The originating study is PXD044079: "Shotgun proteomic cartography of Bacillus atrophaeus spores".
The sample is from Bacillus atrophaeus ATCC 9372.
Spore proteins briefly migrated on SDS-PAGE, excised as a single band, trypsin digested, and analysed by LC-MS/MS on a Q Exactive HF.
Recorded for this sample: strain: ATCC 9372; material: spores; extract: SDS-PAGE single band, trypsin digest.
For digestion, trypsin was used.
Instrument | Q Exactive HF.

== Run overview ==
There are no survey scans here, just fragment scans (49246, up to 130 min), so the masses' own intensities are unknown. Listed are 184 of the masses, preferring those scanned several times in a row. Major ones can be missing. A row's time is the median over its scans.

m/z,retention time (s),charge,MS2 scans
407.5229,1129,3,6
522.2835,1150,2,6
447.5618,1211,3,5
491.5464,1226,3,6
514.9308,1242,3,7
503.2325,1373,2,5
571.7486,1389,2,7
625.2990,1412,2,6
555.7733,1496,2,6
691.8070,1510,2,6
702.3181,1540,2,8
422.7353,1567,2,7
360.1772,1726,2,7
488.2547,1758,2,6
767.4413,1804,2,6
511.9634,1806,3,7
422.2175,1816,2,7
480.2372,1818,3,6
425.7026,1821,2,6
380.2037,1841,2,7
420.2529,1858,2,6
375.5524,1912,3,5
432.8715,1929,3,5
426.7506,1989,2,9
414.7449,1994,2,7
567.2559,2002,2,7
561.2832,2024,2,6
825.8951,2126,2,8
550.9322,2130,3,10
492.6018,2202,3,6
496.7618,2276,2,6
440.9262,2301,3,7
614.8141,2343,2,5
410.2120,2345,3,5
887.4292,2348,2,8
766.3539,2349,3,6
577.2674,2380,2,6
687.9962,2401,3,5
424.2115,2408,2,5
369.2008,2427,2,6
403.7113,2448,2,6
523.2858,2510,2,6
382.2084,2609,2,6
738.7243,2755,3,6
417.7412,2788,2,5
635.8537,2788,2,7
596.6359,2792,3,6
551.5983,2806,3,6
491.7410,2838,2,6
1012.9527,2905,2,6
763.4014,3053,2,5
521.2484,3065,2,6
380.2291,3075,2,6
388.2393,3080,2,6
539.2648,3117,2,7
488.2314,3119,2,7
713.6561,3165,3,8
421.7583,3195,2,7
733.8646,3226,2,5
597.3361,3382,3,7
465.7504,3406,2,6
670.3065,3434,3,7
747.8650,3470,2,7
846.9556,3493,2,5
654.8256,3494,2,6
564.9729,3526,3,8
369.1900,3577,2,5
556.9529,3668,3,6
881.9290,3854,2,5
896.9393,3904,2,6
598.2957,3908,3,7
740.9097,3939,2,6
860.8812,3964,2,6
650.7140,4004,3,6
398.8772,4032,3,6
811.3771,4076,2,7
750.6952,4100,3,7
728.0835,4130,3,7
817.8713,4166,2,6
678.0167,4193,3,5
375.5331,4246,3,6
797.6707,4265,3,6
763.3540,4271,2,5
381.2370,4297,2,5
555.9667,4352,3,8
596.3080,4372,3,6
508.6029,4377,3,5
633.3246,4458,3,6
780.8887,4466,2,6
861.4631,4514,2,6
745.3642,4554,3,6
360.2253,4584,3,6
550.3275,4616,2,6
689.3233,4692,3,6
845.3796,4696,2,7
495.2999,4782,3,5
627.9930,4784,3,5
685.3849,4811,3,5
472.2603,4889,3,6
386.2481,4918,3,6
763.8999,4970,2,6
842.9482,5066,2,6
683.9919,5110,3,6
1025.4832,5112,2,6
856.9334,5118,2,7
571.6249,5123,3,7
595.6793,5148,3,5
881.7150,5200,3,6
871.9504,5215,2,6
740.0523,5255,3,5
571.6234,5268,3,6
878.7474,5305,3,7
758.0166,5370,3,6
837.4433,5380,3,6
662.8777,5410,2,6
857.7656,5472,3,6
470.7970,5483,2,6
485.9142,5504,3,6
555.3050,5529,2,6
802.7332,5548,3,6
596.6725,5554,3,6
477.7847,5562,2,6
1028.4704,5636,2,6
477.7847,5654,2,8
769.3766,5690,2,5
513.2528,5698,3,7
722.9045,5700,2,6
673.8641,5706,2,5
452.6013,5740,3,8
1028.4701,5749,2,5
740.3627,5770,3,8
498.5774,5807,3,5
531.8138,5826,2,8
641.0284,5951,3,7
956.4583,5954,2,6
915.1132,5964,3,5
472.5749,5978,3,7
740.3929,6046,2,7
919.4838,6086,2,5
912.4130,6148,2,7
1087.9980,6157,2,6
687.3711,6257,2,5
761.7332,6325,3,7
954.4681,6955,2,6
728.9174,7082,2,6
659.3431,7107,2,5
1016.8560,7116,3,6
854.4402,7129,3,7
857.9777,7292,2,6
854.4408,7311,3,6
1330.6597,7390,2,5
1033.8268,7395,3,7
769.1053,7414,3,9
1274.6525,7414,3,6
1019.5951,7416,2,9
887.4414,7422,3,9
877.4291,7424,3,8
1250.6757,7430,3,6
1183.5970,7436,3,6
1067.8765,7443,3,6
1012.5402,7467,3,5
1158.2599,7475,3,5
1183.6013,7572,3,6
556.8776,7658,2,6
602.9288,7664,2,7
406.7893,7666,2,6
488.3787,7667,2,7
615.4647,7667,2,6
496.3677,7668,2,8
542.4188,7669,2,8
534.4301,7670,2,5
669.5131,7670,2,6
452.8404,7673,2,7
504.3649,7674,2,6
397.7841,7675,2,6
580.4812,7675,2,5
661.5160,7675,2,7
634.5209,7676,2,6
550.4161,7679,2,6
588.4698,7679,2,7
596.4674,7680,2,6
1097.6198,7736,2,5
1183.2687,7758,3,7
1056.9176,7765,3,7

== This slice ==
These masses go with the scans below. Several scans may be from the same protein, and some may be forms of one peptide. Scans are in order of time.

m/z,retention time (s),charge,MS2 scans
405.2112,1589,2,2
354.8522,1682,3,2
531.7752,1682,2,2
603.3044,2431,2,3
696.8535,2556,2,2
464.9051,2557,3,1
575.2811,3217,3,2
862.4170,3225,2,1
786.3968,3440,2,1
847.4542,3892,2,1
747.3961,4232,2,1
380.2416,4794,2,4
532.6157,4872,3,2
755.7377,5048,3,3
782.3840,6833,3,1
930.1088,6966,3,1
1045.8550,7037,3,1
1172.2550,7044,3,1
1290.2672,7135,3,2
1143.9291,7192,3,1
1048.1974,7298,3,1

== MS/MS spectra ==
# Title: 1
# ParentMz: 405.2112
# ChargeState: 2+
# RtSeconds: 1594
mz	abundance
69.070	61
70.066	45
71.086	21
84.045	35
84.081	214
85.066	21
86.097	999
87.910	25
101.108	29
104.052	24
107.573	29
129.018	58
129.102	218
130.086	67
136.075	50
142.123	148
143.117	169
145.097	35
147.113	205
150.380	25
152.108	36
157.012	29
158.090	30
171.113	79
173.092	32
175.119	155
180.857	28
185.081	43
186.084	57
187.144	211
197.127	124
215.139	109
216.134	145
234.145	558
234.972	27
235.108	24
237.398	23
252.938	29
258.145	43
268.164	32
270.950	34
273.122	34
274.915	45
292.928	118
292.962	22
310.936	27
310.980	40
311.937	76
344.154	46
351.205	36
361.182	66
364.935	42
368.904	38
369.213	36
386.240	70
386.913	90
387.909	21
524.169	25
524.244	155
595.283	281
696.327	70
Fragment ions: 175.119 is y1 +R, 361.182 is y3 +AD, 524.244 is y4 +Y, 595.283 is y5 +A, 696.327 is y6 +T, 215.139 is b2 +IT, 158.090 is y1-NH3, 273.122 is y2-NH3, 344.154 is y3-NH3, 197.127 is b2-H2O, 268.164 is b3-H2O, 187.144 is a2, 145.097 is int TA-CO, 173.092 is int TA, 235.108 is int AY, 86.097 is immonium L/I, 136.075 is immonium Y
Best match: ITAYADR (almost certain)
From: Leucine--tRNA ligase (leuS, A0ABM5M0D6)

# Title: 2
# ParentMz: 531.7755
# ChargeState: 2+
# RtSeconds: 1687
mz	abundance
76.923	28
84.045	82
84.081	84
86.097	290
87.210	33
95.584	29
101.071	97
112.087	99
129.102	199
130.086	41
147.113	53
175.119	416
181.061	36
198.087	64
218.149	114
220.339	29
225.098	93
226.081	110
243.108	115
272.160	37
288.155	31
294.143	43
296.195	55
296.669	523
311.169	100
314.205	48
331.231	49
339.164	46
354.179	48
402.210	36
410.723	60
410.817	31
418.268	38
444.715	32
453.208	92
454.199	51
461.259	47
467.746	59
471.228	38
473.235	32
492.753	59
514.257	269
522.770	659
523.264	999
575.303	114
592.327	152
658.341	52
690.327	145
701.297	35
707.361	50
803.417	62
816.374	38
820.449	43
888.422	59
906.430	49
Fragment ions: 175.119 is y1 +R, 592.327 is y4 +NFR, 296.669 is y4++, 707.361 is y5 +D, 354.179 is y5++, 820.449 is y6 +I, 410.723 is y6++, 467.746 is y7++ +N, 243.108 is b2 +QN, 471.228 is b4 +ID, 888.422 is b7 +NFR, 444.715 is b7++, 461.259 is y3-NH3, 575.303 is y4-NH3, 288.155 is y4-NH3++, 690.327 is y5-NH3, 803.417 is y6-NH3, 402.210 is y6-NH3++, 225.098 is b2-H2O, 226.081 is b2-NH3, 339.164 is b3-NH3, 453.208 is b4-H2O, 454.199 is b4-NH3, 101.071 is a1, 522.770 is p-H2O++, 523.264 is p-NH3++, 84.045 is immonium Q-NH3, 86.097 is immonium L/I, 112.087 is immonium R-NH3
Best match: QNIDNFRR (almost certain)
From: Leucine--tRNA ligase (leuS, A0ABM5M0D6)

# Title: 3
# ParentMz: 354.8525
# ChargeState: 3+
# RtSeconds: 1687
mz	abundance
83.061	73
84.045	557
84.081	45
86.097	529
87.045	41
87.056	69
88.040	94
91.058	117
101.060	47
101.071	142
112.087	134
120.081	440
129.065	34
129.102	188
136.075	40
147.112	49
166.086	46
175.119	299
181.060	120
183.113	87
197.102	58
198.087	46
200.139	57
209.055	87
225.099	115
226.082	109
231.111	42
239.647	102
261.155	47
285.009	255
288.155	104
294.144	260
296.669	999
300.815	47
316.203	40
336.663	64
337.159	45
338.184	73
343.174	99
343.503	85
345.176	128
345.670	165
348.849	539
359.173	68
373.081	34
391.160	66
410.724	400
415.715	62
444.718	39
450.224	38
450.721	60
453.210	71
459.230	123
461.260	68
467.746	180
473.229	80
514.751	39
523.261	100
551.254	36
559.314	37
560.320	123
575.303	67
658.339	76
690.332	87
Same neutral mass as scan 2, in a different charge state and at about the same time. The peaks in common include scan 2's b7++, y1, y4++, y6++ and y7++.
Fragment ions: 175.119 is y1 +R, 239.647 is y3++ +FR, 296.669 is y4++ +N, 410.724 is y6++ +ID, 467.746 is y7++ +N, 444.718 is b7++, 461.260 is y3-NH3, 575.303 is y4-NH3, 288.155 is y4-NH3++, 690.332 is y5-NH3, 345.176 is y5-H2O++, 345.670 is y5-NH3++, 459.230 is y7-NH3++, 225.099 is b2-H2O, 226.082 is b2-NH3, 338.184 is b3-H2O, 453.210 is b4-H2O, 101.071 is a1, 348.849 is p-H2O+++, 84.045 is immonium Q-NH3, 86.097 is immonium L/I, 87.056 is immonium N, 88.040 is immonium D, 112.087 is immonium R-NH3, 120.081 is immonium F
Best match: QNIDNFRR (almost certain)
From: Leucine--tRNA ligase (leuS, A0ABM5M0D6)

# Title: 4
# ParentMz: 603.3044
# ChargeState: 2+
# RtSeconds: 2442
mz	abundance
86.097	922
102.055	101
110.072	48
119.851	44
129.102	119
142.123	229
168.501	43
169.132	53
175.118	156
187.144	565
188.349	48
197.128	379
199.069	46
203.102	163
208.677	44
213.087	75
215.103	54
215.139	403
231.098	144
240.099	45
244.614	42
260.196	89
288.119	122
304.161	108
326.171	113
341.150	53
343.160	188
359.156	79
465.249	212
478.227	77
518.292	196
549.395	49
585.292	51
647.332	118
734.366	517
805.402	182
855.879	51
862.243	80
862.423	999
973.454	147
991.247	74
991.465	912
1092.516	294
Fragment ions: 175.118 is y1 +R, 304.161 is y2 +E, 518.292 is y4 +TL, 647.332 is y5 +E, 734.366 is y6 +S, 805.402 is y7 +A, 862.423 is y8 +G, 991.465 is y9 +E, 1092.516 is y10 +T, 215.139 is b2 +IT, 973.454 is y9-H2O, 197.128 is b2-H2O, 326.171 is b3-H2O, 187.144 is a2, 203.102 is int TE-CO, 213.087 is int TE-H2O, 231.098 is int TE, 288.119 is int TEG, 359.156 is int TEGA, 86.097 is immonium L/I, 102.055 is immonium E
Best match: ITEGASETLER (almost certain)
From: Leucine--tRNA ligase (leuS, A0ABM5M0D6)

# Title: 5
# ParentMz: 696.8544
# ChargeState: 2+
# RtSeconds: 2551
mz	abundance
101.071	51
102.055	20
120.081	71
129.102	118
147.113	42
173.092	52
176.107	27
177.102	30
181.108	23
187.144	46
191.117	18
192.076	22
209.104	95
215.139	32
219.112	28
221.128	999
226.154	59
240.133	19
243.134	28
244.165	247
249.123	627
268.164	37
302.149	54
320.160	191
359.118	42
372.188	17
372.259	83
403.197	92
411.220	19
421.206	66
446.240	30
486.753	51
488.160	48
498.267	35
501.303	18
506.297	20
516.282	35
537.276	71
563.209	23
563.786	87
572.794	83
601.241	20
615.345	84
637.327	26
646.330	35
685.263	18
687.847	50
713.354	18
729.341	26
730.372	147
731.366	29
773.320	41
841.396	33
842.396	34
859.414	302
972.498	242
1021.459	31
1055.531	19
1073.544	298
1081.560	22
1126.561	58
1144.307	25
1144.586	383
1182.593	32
Fragment ions: 147.113 is y1 +K, 244.165 is y2 +P, 372.259 is y3 +K, 501.303 is y4 +E, 615.345 is y5 +N, 730.372 is y6 +D, 859.414 is y7 +E, 972.498 is y8 +L, 486.753 is y8++, 1073.544 is y9 +T, 537.276 is y9++, 1144.586 is y10 +A, 572.794 is y10++, 646.330 is y11++ +F, 249.123 is b2 +TF, 320.160 is b3 +A, 421.206 is b4 +T, 129.102 is y1-H2O, 226.154 is y2-H2O, 841.396 is y7-H2O, 842.396 is y7-NH3, 1055.531 is y9-H2O, 563.786 is y10-H2O++, 637.327 is y11-H2O++, 302.149 is b3-H2O, 403.197 is b4-H2O, 516.282 is b5-H2O, 221.128 is a2, 687.847 is p-H2O++, 173.092 is int AT, 187.144 is int TL-CO, 191.117 is int FA-CO, 215.139 is int TL, 219.112 is int FA, 243.134 is int LE, 359.118 is int EDN, 372.188 is int NEK, 488.160 is int EDNE, 102.055 is immonium E, 120.081 is immonium F
Best match: TFATLEDNEKPK (almost certain)
From: Leucine--tRNA ligase (leuS, A0ABM5M0D6)

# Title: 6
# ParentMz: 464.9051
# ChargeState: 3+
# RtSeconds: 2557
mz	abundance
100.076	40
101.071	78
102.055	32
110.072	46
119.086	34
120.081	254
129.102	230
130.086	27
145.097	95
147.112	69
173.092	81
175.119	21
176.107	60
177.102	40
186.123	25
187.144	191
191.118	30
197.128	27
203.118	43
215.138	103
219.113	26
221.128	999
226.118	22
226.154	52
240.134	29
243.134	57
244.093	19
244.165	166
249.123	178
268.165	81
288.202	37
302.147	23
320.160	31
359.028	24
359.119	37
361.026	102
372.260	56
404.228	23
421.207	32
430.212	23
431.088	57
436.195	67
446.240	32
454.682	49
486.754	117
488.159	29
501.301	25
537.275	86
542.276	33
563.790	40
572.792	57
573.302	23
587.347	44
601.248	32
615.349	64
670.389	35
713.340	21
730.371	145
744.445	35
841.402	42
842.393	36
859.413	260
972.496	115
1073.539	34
Same neutral mass as scan 5, in a different charge state and at about the same time. The peaks in common include that scan's y5, y6, y7, y8, y8++, y9, y9++ and y10++.
Fragment ions: 147.112 is y1 +K, 244.165 is y2 +P, 372.260 is y3 +K, 501.301 is y4 +E, 615.349 is y5 +N, 730.371 is y6 +D, 859.413 is y7 +E, 430.212 is y7++, 972.496 is y8 +L, 486.754 is y8++, 1073.539 is y9 +T, 537.275 is y9++, 572.792 is y10++ +A, 249.123 is b2 +TF, 320.160 is b3 +A, 421.207 is b4 +T, 129.102 is y1-H2O, 130.086 is y1-NH3, 226.154 is y2-H2O, 713.340 is y6-NH3, 841.402 is y7-H2O, 842.393 is y7-NH3, 563.790 is y10-H2O++, 302.147 is b3-H2O, 221.128 is a2, 145.097 is int AT-CO, 173.092 is int AT, 187.144 is int TL-CO, 191.118 is int FA-CO, 197.128 is int TL-H2O, 215.138 is int TL, 219.113 is int FA, 243.134 is int LE, 244.093 is int NE, 359.119 is int EDN, 488.159 is int EDNE, 102.055 is immonium E, 120.081 is immonium F
Best match: TFATLEDNEKPK (almost certain)
From: Leucine--tRNA ligase (leuS, A0ABM5M0D6)

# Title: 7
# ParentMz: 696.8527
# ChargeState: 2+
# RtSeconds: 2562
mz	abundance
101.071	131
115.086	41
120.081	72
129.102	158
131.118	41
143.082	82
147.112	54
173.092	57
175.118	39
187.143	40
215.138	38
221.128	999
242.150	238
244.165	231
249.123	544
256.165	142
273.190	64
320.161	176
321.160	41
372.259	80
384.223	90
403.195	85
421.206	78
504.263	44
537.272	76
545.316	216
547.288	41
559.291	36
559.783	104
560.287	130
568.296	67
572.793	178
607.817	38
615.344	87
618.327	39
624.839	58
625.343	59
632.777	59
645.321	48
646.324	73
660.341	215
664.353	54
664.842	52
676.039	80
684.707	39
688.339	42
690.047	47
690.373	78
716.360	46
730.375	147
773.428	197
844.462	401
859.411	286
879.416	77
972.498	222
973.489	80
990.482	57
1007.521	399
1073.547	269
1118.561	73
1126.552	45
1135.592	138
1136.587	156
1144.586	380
Same neutral mass as scan 6, in a different charge state and at about the same time. Recurring here: that scan's y3, y5, y6, y7, y8, y9, y9++ and y10++.
Fragment ions: 147.112 is y1 +K, 244.165 is y2 +P, 372.259 is y3 +K, 615.344 is y5 +NE, 730.375 is y6 +D, 859.411 is y7 +E, 972.498 is y8 +L, 1073.547 is y9 +T, 537.272 is y9++, 1144.586 is y10 +A, 572.793 is y10++, 646.324 is y11++ +F, 249.123 is b2 +TF, 320.161 is b3 +A, 421.206 is b4 +T, 129.102 is y1-H2O, 403.195 is b4-H2O, 645.321 is b6-H2O, 221.128 is a2, 688.339 is p-NH3++, 173.092 is int AT, 187.143 is int TL-CO, 215.138 is int TL, 120.081 is immonium F
Best match: TFATLEDNEKPK (almost certain)
From: Leucine--tRNA ligase (leuS, A0ABM5M0D6)
Likely also present: AAIQYAIDQNRK (2+, m/z 695.88): 143.082 is b2, 256.165 is b3, 384.223 is b4, 545.316 is y4, 547.288 is b5, 618.327 is b6, 660.341 is y5, 773.428 is y6, 844.462 is y7, 1007.521 is y8

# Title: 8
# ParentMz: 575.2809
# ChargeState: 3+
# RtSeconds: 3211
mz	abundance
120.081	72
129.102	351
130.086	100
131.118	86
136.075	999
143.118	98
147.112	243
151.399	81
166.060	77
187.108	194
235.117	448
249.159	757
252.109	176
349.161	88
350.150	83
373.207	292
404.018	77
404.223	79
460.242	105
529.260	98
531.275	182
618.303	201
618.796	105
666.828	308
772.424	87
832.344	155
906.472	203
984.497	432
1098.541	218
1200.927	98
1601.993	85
Fragment ions: 147.112 is y1 +K, 373.207 is y3 +PE, 187.108 is y3++, 460.242 is y4 +S, 531.275 is y5 +A, 772.424 is y7 +QL, 984.497 is y9 +PD, 1098.541 is y10 +N, 618.303 is y11++ +H, 666.828 is y12++ +P, 129.102 is y1-H2O, 130.086 is y1-NH3, 249.159 is a2, 235.117 is int PH, 252.109 is int HN, 349.161 is int PHN, 136.075 is immonium Y
Best match: YIDPHNPDQLASPEK (almost certain)
From: Leucine--tRNA ligase (leuS, A0ABM5M0D6)

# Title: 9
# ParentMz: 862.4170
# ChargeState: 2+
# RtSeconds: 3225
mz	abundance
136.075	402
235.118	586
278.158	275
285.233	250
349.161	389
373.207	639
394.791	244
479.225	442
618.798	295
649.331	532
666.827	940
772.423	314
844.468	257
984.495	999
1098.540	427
The same neutral mass as scan 8, at another charge and at about the same time. Shared peaks include that scan's y3, y7, y9, y10 and y12++.
Fragment ions: 373.207 is y3 +PEK, 772.423 is y7, 984.495 is y9 +PD, 1098.540 is y10 +N, 666.827 is y12++ +PH, 235.118 is int PH, 349.161 is int PHN, 136.075 is immonium Y
Best match: YIDPHNPDQLASPEK (highly likely)
From: Leucine--tRNA ligase (leuS, A0ABM5M0D6)

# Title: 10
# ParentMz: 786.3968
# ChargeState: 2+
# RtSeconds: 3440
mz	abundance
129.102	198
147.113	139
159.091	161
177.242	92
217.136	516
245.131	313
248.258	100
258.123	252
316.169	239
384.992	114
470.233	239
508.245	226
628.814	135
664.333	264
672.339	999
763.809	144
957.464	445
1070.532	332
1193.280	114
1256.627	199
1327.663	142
Fragment ions: 147.113 is y1 +K, 470.233 is y4 +HGE, 957.464 is y8, 1070.532 is y9 +L, 1256.627 is y10 +W, 628.814 is y10++, 1327.663 is y11 +A, 664.333 is y11++, 245.131 is b2 +MI, 316.169 is b3 +A, 129.102 is y1-H2O, 217.136 is a2, 258.123 is int AW, 159.091 is immonium W
Best match: MIAWLEETKHGEK (almost certain)
From: Leucine--tRNA ligase (leuS, A0ABM5M0D6)

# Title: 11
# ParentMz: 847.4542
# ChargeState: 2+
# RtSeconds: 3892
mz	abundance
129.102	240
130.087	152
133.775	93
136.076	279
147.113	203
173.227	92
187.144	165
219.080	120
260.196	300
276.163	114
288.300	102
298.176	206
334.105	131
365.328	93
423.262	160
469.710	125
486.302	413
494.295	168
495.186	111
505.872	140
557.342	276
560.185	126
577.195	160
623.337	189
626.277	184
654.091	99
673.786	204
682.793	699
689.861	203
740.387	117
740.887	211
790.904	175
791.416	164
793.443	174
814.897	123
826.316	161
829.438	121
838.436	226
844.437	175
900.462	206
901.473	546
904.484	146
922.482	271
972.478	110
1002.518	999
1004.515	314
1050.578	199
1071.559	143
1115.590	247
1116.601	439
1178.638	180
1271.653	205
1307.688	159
Fragment ions: 147.113 is y1 +K, 260.196 is y2 +I, 423.262 is y3 +Y, 494.295 is y4 +A, 623.337 is y5 +E, 793.443 is y7 +AV, 922.482 is y8 +E, 1050.578 is y9 +K, 1178.638 is y10 +Q, 1307.688 is y11 +E, 689.861 is y12++ +A, 740.387 is y13++ +T, 790.904 is y14++ +T, 1071.559 is b10, 1271.653 is b12 +EA, 129.102 is y1-H2O, 130.087 is y1-NH3, 904.484 is y8-H2O, 298.176 is b3-H2O, 187.144 is a2, 136.076 is immonium Y, 740.887 is y13++ 13C
Best match: ITTAEQKEAVEAYIK (almost certain)
From: Leucine--tRNA ligase (leuS, A0ABM5M0D6)
Likely also present: GDADAM[Oxidation]ITGGTEAPLTR (2+, m/z 846.40): 276.163 is y2, 486.302 is y4, 557.342 is y5, 901.473 is y9, 1002.518 is y10

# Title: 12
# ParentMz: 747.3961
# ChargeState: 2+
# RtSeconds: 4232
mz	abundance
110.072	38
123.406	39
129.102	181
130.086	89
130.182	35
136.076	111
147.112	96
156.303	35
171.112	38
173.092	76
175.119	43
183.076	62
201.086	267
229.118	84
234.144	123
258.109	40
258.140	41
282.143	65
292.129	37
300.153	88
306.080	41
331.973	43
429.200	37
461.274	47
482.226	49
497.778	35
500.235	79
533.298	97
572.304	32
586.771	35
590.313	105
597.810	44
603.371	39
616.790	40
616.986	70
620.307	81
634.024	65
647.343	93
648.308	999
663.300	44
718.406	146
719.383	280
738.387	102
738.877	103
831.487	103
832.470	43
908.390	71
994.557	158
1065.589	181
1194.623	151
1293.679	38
Fragment ions: 147.112 is y1 +K, 234.144 is y2 +S, 461.274 is y4 +VQ, 590.313 is y5 +E, 718.406 is y6 +K, 831.487 is y7 +I, 994.557 is y8 +Y, 497.778 is y8++, 1065.589 is y9 +A, 533.298 is y9++, 1194.623 is y10 +E, 597.810 is y10++, 201.086 is b2 +EA, 300.153 is b3 +V, 429.200 is b4 +E, 500.235 is b5 +A, 663.300 is b6 +Y, 129.102 is y1-H2O, 130.086 is y1-NH3, 572.304 is y5-H2O, 183.076 is b2-H2O, 282.143 is b3-H2O, 482.226 is b5-H2O, 173.092 is a2, 738.387 is p-H2O++, 738.877 is p-NH3++, 171.112 is int AV, 229.118 is int VE, 136.076 is immonium Y
Best match: EAVEAYIKEVQSK (almost certain)
From: Leucine--tRNA ligase (leuS, A0ABM5M0D6)

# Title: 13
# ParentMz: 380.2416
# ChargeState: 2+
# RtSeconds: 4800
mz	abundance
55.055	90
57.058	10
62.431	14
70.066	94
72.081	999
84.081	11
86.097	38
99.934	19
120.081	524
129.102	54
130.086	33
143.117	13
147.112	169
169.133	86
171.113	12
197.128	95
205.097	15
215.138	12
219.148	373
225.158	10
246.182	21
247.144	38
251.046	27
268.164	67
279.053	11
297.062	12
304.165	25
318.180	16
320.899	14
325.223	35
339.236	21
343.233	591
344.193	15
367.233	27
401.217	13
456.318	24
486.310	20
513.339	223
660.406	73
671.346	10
Fragment ions: 147.112 is y1 +K, 246.182 is y2 +V, 343.233 is y3 +P, 456.318 is y4 +L, 513.339 is y5 +G, 660.406 is y6 +F, 247.144 is b2 +VF, 304.165 is b3 +G, 129.102 is y1-H2O, 130.086 is y1-NH3, 325.223 is y3-H2O, 219.148 is a2, 143.117 is int GL-CO, 169.133 is int PV-CO, 171.113 is int GL, 197.128 is int PV, 205.097 is int FG, 268.164 is int GLP, 318.180 is int FGL, 367.233 is int GLPV, 70.066 is immonium P, 72.081 is immonium V, 84.081 is immonium K-NH3, 86.097 is immonium L/I, 120.081 is immonium F
Best match: VFGLPVK (almost certain)
From: Leucine--tRNA ligase (leuS, A0ABM5M0D6)

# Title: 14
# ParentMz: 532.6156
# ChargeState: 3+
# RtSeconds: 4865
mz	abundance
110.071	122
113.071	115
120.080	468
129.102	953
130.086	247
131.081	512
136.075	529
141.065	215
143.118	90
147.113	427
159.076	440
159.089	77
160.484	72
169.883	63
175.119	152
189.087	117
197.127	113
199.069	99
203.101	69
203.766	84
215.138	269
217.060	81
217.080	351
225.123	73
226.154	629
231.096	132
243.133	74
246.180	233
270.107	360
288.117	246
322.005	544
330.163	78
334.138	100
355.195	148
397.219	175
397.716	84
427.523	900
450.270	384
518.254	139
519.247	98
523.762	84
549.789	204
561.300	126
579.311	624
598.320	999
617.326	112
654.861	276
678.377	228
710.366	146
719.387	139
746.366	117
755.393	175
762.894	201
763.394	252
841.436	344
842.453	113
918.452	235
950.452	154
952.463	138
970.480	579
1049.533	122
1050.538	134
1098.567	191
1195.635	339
Fragment ions: 147.113 is y1 +K, 246.180 is y2 +V, 197.127 is y3++ +F, 450.270 is y4 +G, 579.311 is y5 +E, 678.377 is y6 +V, 841.436 is y7 +Y, 970.480 is y8 +E, 1098.567 is y9 +K, 549.789 is y9++, 1195.635 is y10 +P, 598.320 is y10++, 654.861 is y11++ +L, 719.387 is y12++ +E, 762.894 is y13++ +S, 159.076 is b2 +AS, 288.117 is b3 +E, 755.393 is b7, 918.452 is b8 +Y, 129.102 is y1-H2O, 130.086 is y1-NH3, 561.300 is y5-H2O, 952.463 is y8-H2O, 710.366 is y12-H2O++, 141.065 is b2-H2O, 270.107 is b3-H2O, 131.081 is a2, 189.087 is int SE-CO, 199.069 is int SE-H2O, 215.138 is int EL-CO, 217.080 is int SE, 225.123 is int EL-H2O, 226.154 is int PK, 243.133 is int EL, 330.163 is int SEL, 334.138 is int EGF, 355.195 is int PKE, 617.326 is int PKEYV, 746.366 is int PKEYVE, 120.080 is immonium F, 136.075 is immonium Y, 763.394 is y13++ 13C
Best match: ASELPKEYVEGFVK (almost certain)
From: Leucine--tRNA ligase (leuS, A0ABM5M0D6)

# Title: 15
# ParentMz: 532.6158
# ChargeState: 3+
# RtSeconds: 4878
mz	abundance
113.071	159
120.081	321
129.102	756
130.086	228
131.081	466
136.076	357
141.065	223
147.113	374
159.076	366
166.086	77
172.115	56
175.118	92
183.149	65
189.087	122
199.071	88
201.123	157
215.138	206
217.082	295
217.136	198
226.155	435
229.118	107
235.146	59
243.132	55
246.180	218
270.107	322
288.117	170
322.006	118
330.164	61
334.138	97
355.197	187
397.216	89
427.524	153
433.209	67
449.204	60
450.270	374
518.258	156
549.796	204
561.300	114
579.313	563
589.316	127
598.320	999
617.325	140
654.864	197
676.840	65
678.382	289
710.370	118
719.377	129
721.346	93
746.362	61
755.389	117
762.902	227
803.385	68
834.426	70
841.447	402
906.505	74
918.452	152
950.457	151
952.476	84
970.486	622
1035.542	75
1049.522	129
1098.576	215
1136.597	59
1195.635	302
Same precursor as scan 14 and at about the same time. Shared peaks include that scan's y8, y9, y9++, y10, y10++, y11++, y12++ and y13++.
Fragment ions: 147.113 is y1 +K, 246.180 is y2 +V, 450.270 is y4 +GF, 579.313 is y5 +E, 678.382 is y6 +V, 841.447 is y7 +Y, 970.486 is y8 +E, 1098.576 is y9 +K, 549.796 is y9++, 1195.635 is y10 +P, 598.320 is y10++, 654.864 is y11++ +L, 719.377 is y12++ +E, 762.902 is y13++ +S, 159.076 is b2 +AS, 288.117 is b3 +E, 755.389 is b7, 918.452 is b8 +Y, 129.102 is y1-H2O, 130.086 is y1-NH3, 561.300 is y5-H2O, 952.476 is y8-H2O, 589.316 is y10-H2O++, 710.370 is y12-H2O++, 141.065 is b2-H2O, 270.107 is b3-H2O, 131.081 is a2, 189.087 is int SE-CO, 199.071 is int SE-H2O, 201.123 is int VE-CO, 215.138 is int EL-CO, 217.082 is int SE, 226.155 is int PK, 229.118 is int VE, 243.132 is int EL, 330.164 is int SEL, 334.138 is int EGF, 355.197 is int PKE, 433.209 is int VEGF, 449.204 is int YVEG, 518.258 is int PKEY, 617.325 is int PKEYV, 120.081 is immonium F, 136.076 is immonium Y
Best match: ASELPKEYVEGFVK (almost certain)
From: Leucine--tRNA ligase (leuS, A0ABM5M0D6)

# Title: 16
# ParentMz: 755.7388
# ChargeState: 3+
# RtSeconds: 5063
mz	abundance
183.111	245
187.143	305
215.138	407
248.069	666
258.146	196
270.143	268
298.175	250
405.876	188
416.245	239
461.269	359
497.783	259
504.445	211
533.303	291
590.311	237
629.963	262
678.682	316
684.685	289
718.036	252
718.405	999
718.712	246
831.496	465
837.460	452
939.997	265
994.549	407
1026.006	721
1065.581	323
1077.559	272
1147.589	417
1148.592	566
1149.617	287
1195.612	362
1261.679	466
Against scan 11, the neutral mass is about 571.30 Da heavier. Shifted by that mass: that scan's y1 to 718.405 (y6 here), y2 to 831.496 (y7 here), y3 to 994.549 (y8 here), y4 to 1065.581 (y9 here).
Fragment ions: 461.269 is y4, 590.311 is y5 +E, 718.405 is y6 +K, 831.496 is y7 +I, 416.245 is y7++, 994.549 is y8 +Y, 497.783 is y8++, 1065.581 is y9 +A, 533.303 is y9++, 939.997 is y16++, 718.036 is y19+++ +TTA, 215.138 is b2 +IT, 298.175 is b3-H2O, 187.143 is a2
Best match: ITTAEQKEAVEAYIKEVQSK (highly likely)
From: Leucine--tRNA ligase (leuS, A0ABM5M0D6)

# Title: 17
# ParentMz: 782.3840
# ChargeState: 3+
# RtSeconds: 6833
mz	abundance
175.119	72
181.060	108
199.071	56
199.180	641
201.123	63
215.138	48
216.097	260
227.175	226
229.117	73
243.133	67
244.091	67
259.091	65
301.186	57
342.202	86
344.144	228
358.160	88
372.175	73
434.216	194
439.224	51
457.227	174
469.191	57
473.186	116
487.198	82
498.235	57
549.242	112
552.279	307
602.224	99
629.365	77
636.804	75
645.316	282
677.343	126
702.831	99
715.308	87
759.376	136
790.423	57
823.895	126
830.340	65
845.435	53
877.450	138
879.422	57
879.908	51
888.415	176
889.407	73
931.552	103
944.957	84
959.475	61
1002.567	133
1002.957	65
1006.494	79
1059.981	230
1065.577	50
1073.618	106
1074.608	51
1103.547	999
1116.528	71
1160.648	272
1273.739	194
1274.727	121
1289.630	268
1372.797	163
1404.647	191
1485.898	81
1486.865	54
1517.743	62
Fragment ions: 175.119 is y1 +R, 434.216 is y3 +MQ, 549.242 is y4 +D, 677.343 is y5 +K, 790.423 is y6 +I, 877.450 is y7 +S, 439.224 is y7++, 1006.494 is y8 +E, 1103.547 is y9 +P, 552.279 is y9++, 1289.630 is y10 +W, 645.316 is y10++, 1404.647 is y11 +D, 702.831 is y11++, 1517.743 is y12 +L, 759.376 is y12++, 823.895 is y13++ +E, 888.415 is y14++ +E, 944.957 is y15++ +L, 1059.981 is y17++ +DD, 1116.528 is y18++ +L, 227.175 is b2 +LL, 342.202 is b3 +D, 457.227 is b4 +D, 636.804 is y10-NH3++, 879.908 is y14-NH3++, 199.180 is a2, 201.123 is int SI, 215.138 is int LE-CO, 229.117 is int LD, 243.133 is int LE, 259.091 is int EE, 344.144 is int LDD, 358.160 is int DLE, 372.175 is int LEE, 473.186 is int DDLE, 487.198 is int DLEE
Best match: LLDDLEELDWPESIKDMQR (almost certain)
From: Leucine--tRNA ligase (leuS, A0ABM5M0D6)
Likely also present: SQNESVDVIVISAASELDVIKK (3+, m/z 782.09): 216.097 is b2, 1073.618 is y10, 1160.648 is y11, 1273.739 is y12, 1372.797 is y13

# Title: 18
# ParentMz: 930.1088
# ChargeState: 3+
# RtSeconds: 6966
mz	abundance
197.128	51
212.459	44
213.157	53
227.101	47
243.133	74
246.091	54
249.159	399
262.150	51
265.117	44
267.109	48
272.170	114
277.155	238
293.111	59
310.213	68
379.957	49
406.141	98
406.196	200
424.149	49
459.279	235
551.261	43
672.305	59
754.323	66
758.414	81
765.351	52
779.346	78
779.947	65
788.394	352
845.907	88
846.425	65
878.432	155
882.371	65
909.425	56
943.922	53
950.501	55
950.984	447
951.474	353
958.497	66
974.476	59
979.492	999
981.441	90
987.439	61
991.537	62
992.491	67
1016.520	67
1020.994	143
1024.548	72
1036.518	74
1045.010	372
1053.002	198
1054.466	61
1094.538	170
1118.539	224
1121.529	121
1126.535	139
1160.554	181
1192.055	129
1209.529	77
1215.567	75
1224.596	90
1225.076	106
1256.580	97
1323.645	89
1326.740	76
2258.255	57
Fragment ions: 459.279 is y4, 788.394 is y15++, 845.907 is y16++ +D, 950.984 is y18++ +PL, 979.492 is y19++ +G, 1045.010 is y20++ +M, 1118.539 is y21++ +F, 1192.055 is y22++ +M[Oxidation], 1256.580 is y23++ +E, 277.155 is b2 +LY, 406.196 is b3 +E, 1215.567 is y11-H2O, 249.159 is a2, 265.117 is int YE-CO, 293.111 is int YE
Best match: LYEM[Oxidation]FMGPLDASIAWSESGLDGARR (about even); else LYEMFM[Oxidation]GPLDASIAWSESGLDGARR (about even)
The fragments leave the site open.
From: Leucine--tRNA ligase (leuS, A0ABM5M0D6)

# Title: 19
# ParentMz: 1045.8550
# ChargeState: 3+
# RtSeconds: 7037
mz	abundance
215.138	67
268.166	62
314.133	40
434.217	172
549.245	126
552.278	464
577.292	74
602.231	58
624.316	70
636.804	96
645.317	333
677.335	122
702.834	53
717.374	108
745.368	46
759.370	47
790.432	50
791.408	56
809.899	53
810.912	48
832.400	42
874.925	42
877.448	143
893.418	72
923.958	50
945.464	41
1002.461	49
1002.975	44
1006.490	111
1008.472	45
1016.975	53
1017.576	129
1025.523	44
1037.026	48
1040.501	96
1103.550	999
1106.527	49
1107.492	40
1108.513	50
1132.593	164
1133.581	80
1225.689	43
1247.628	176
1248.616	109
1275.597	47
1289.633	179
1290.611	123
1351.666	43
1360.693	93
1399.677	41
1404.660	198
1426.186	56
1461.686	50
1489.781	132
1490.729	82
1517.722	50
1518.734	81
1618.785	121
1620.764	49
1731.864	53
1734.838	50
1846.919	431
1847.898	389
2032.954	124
Relative to scan 17, this peptide measures about 790.41 Da heavier. Shared peaks include scan 17's y9, y9++, y10, y10++, y11, y11++, y12 and y12++. Moved by the same mass: scan 17's b2 to 1017.576 (b9 here), b3 to 1132.593 (b10 here), b4 to 1247.628 (b11 here).
Fragment ions: 434.217 is y3 +MQR, 549.245 is y4 +D, 677.335 is y5 +K, 790.432 is y6 +I, 877.448 is y7 +S, 1006.490 is y8 +E, 1103.550 is y9 +P, 552.278 is y9++, 1289.633 is y10 +W, 645.317 is y10++, 1404.660 is y11 +D, 702.834 is y11++, 1517.722 is y12 +L, 759.370 is y12++, 1002.461 is y16++, 215.138 is b2 +IT, 791.408 is b7, 1017.576 is b9 +LL, 1132.593 is b10 +D, 1247.628 is b11 +D, 624.316 is b11++, 1360.693 is b12 +L, 1489.781 is b13 +E, 745.368 is b13++, 1618.785 is b14 +E, 809.899 is b14++, 1731.864 is b15 +L, 1846.919 is b16 +D, 923.958 is b16++, 2032.954 is b17 +W, 1351.666 is b23++, 636.804 is y10-NH3++, 268.166 is b3-H2O, 1008.472 is b17-NH3++, 314.133 is int PES, 1518.734 is y12 13C
Best match: ITAYADRLLDDLEELDWPESIKDMQR (highly likely)
From: Leucine--tRNA ligase (leuS, A0ABM5M0D6)

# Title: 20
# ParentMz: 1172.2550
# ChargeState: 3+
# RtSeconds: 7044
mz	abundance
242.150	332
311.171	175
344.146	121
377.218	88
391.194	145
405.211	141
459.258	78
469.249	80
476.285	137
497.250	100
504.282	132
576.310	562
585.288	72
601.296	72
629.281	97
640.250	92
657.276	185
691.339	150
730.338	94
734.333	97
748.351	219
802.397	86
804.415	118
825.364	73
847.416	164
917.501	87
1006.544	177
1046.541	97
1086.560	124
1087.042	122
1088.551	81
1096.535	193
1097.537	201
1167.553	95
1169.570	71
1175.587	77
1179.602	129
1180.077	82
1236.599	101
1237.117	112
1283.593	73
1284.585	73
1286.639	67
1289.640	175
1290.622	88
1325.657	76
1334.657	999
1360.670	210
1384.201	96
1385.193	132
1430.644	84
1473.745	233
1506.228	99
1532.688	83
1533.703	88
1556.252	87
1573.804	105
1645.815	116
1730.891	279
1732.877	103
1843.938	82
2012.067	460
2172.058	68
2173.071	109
Fragment ions: 391.194 is y3 +SER, 576.310 is y5 +GK, 691.339 is y6 +D, 804.415 is y7 +I, 917.501 is y8 +I, 459.258 is y8++, 1046.541 is y9 +E, 1175.587 is y10 +E, 1289.640 is y11 +N, 1360.670 is y12 +A, 1473.745 is y13 +L, 1730.891 is y16 +GTV, 2012.067 is y19 +PAL, 1006.544 is y19++, 2172.058 is y20 +C[Carbamidomethyl], 1086.560 is y20++, 1179.602 is y21++ +W, 1236.599 is y22++ +N, 1334.657 is y24++ +PV, 1384.201 is y25++ +V, 1506.228 is y27++ +DE, 242.150 is b3 +GLA, 405.211 is b4 +Y, 504.282 is b5 +V, 748.351 is b7 +DE, 847.416 is b8 +V, 601.296 is b6-H2O, 730.338 is b7-H2O, 1325.657 is b12-H2O, 377.218 is a4, 476.285 is a5, 311.171 is int PVN, 344.146 is int VDE, 497.250 is int PVNW, 657.276 is int PVNWC[Carbamidomethyl], 2173.071 is y20 13C
Best match: GLAYVDEVPVNWC[Carbamidomethyl]PALGTVLANEEIIDGKSER (almost certain)
From: Leucine--tRNA ligase (leuS, A0ABM5M0D6)

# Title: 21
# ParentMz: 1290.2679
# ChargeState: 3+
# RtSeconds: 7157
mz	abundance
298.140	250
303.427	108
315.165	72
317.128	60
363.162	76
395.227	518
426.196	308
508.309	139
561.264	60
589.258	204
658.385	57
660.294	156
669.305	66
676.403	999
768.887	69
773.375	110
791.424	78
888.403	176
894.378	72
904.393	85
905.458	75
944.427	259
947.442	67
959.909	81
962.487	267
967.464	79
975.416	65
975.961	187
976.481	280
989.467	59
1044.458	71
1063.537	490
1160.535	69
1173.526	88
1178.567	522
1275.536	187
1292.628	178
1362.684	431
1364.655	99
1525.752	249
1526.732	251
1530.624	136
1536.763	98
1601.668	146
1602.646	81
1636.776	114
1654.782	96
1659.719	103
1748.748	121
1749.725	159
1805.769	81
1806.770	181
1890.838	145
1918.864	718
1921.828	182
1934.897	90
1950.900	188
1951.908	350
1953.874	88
Fragment ions: 395.227 is y3 +FTK, 508.309 is y4 +I, 676.403 is y6 +PA, 791.424 is y7 +D, 905.458 is y8 +N, 962.487 is y9 +G, 1063.537 is y10 +T, 1178.567 is y11 +D, 1362.684 is y13 +AL, 1525.752 is y14 +Y, 975.961 is y18++, 317.128 is b3 +MQG, 944.427 is b8, 1530.624 is b13, 1601.668 is b14 +A, 1748.748 is b15 +F, 1805.769 is b16 +G, 1918.864 is b17 +L, 658.385 is y6-H2O, 1636.776 is y15-NH3, 967.464 is y18-NH3++, 894.378 is b16-H2O++, 1934.897 is p++, 298.140 is int PAE, 363.162 is int QYA, 426.196 is int PAEQ, 589.258 is int PAEQY, 660.294 is int PAEQYA
Best match: MQGYDVLHPMGWDAFGLPAEQYALDTGNDPAIFTK (almost certain)
From: Leucine--tRNA ligase (leuS, A0ABM5M0D6)

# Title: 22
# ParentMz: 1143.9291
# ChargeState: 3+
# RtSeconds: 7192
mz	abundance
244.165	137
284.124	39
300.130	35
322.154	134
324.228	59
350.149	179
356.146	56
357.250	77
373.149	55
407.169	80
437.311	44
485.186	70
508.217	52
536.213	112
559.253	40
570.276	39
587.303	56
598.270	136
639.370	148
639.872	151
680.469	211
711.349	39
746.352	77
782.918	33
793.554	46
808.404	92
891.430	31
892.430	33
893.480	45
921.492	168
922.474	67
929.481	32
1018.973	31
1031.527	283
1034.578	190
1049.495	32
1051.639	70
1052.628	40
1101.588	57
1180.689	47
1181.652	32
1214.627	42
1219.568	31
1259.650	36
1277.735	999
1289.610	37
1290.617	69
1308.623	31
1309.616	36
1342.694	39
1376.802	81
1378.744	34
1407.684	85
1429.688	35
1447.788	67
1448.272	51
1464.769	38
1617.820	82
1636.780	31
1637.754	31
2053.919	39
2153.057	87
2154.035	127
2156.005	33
Fragment ions: 244.165 is y2 +PK, 357.250 is y3 +L, 680.469 is y6 +PLI, 793.554 is y7 +L, 1051.639 is y9 +EE, 1180.689 is y10 +E, 1277.735 is y11 +P, 639.370 is y11++, 1376.802 is y12 +V, 1447.788 is y26++, 350.149 is b2 +YW, 407.169 is b3 +G, 536.213 is b4 +E, 746.352 is b6 +PI, 1636.780 is b13, 322.154 is a2, 508.217 is a4, 284.124 is int GEP, 324.228 is int IPI, 356.146 is int PEE, 373.149 is int WGE, 437.311 is int IPII, 485.186 is int PEEE, 598.270 is int PEEEL, 639.872 is y11++ 13C
Best match: YWGEPIPIIHWEDGTSTAVPEEELPLILPK (highly likely)
From: Leucine--tRNA ligase (leuS, A0ABM5M0D6)

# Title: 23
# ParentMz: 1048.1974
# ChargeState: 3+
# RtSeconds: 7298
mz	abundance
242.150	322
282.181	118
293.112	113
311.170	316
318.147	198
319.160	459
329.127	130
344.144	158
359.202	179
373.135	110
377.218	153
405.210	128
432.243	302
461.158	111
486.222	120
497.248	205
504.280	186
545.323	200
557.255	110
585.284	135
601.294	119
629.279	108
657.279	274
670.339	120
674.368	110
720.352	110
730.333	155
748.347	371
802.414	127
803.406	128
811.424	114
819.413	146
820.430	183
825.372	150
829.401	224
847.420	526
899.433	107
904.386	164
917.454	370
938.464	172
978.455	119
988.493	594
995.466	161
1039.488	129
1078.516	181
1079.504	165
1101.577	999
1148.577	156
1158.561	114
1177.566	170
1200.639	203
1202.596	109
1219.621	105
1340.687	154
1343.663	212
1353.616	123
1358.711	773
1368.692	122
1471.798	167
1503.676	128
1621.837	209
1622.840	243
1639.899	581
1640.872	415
Against scan 20, this peptide measures about 372.17 Da lighter. The peaks in common include scan 20's b3, b4, b5, b7 and b8. Moved by the same mass: scan 20's y6 to 319.160 (y3 here), y7 to 432.243 (y4 here), y8 to 545.323 (y5 here), y9 to 674.368 (y6 here), y10 to 803.406 (y7 here).
Fragment ions: 319.160 is y3 +DGK, 432.243 is y4 +I, 545.323 is y5 +I, 674.368 is y6 +E, 803.406 is y7 +E, 917.454 is y8 +N, 988.493 is y9 +A, 1101.577 is y10 +L, 1200.639 is y11 +V, 1358.711 is y13 +GT, 1471.798 is y14 +L, 1639.899 is y16 +PA, 1148.577 is y21++, 242.150 is b3 +GLA, 405.210 is b4 +Y, 504.280 is b5 +V, 748.347 is b7 +DE, 847.420 is b8 +V, 1343.663 is b12, 1503.676 is b13 +C[Carbamidomethyl], 899.433 is y8-H2O, 1340.687 is y13-H2O, 1622.840 is y16-NH3, 601.294 is b6-H2O, 730.333 is b7-H2O, 829.401 is b8-H2O, 377.218 is a4, 720.352 is a7, 282.181 is int PAL, 311.170 is int PVN, 329.127 is int C[Carbamidomethyl]PA, 344.144 is int VDE, 373.135 is int NEE, 461.158 is int NWC[Carbamidomethyl], 497.248 is int PVNW, 657.279 is int PVNWC[Carbamidomethyl]
Best match: GLAYVDEVPVNWC[Carbamidomethyl]PALGTVLANEEIIDGK (almost certain)
From: Leucine--tRNA ligase (leuS, A0ABM5M0D6)

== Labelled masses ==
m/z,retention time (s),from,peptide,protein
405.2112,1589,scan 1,ITAYADR,leuS
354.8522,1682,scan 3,QNIDNFRR,leuS
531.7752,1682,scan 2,QNIDNFRR,leuS
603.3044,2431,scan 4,ITEGASETLER,leuS
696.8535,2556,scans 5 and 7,TFATLEDNEKPK,leuS
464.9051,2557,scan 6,TFATLEDNEKPK,leuS
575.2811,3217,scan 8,YIDPHNPDQLASPEK,leuS
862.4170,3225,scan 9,YIDPHNPDQLASPEK,leuS
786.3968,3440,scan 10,MIAWLEETKHGEK,leuS
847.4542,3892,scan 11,ITTAEQKEAVEAYIK,leuS
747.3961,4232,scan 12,EAVEAYIKEVQSK,leuS
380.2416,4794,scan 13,VFGLPVK,leuS
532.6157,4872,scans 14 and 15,ASELPKEYVEGFVK,leuS
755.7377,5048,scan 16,ITTAEQKEAVEAYIKEVQSK,leuS
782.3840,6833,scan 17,LLDDLEELDWPESIKDMQR,leuS
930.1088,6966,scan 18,LYEM[Oxidation]FMGPLDASIAWSESGLDGARR (site uncertain),leuS
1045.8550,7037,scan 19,ITAYADRLLDDLEELDWPESIKDMQR,leuS
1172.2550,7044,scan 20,GLAYVDEVPVNWC[Carbamidomethyl]PALGTVLANEEIIDGKSER,leuS
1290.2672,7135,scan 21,MQGYDVLHPMGWDAFGLPAEQYALDTGNDPAIFTK,leuS
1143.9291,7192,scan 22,YWGEPIPIIHWEDGTSTAVPEEELPLILPK,leuS
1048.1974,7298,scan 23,GLAYVDEVPVNWC[Carbamidomethyl]PALGTVLANEEIIDGK,leuS

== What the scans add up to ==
- Scans 1, 2, 3, 4, 5, 6, 7, 8, 9, 10, 11, 12, 13, 14, 15, 16, 17, 18, 19, 20, 21, 22 and 23: 18 peptides of Leucine--tRNA ligase (leuS, A0ABM5M0D6). These scans cover residues 21-32, 67-109, 146-177, 194-219, 269-288, 351-357, 394-406, 422-451, 503-517, 601-625, 645-655 and 690-703 of its 804 residues.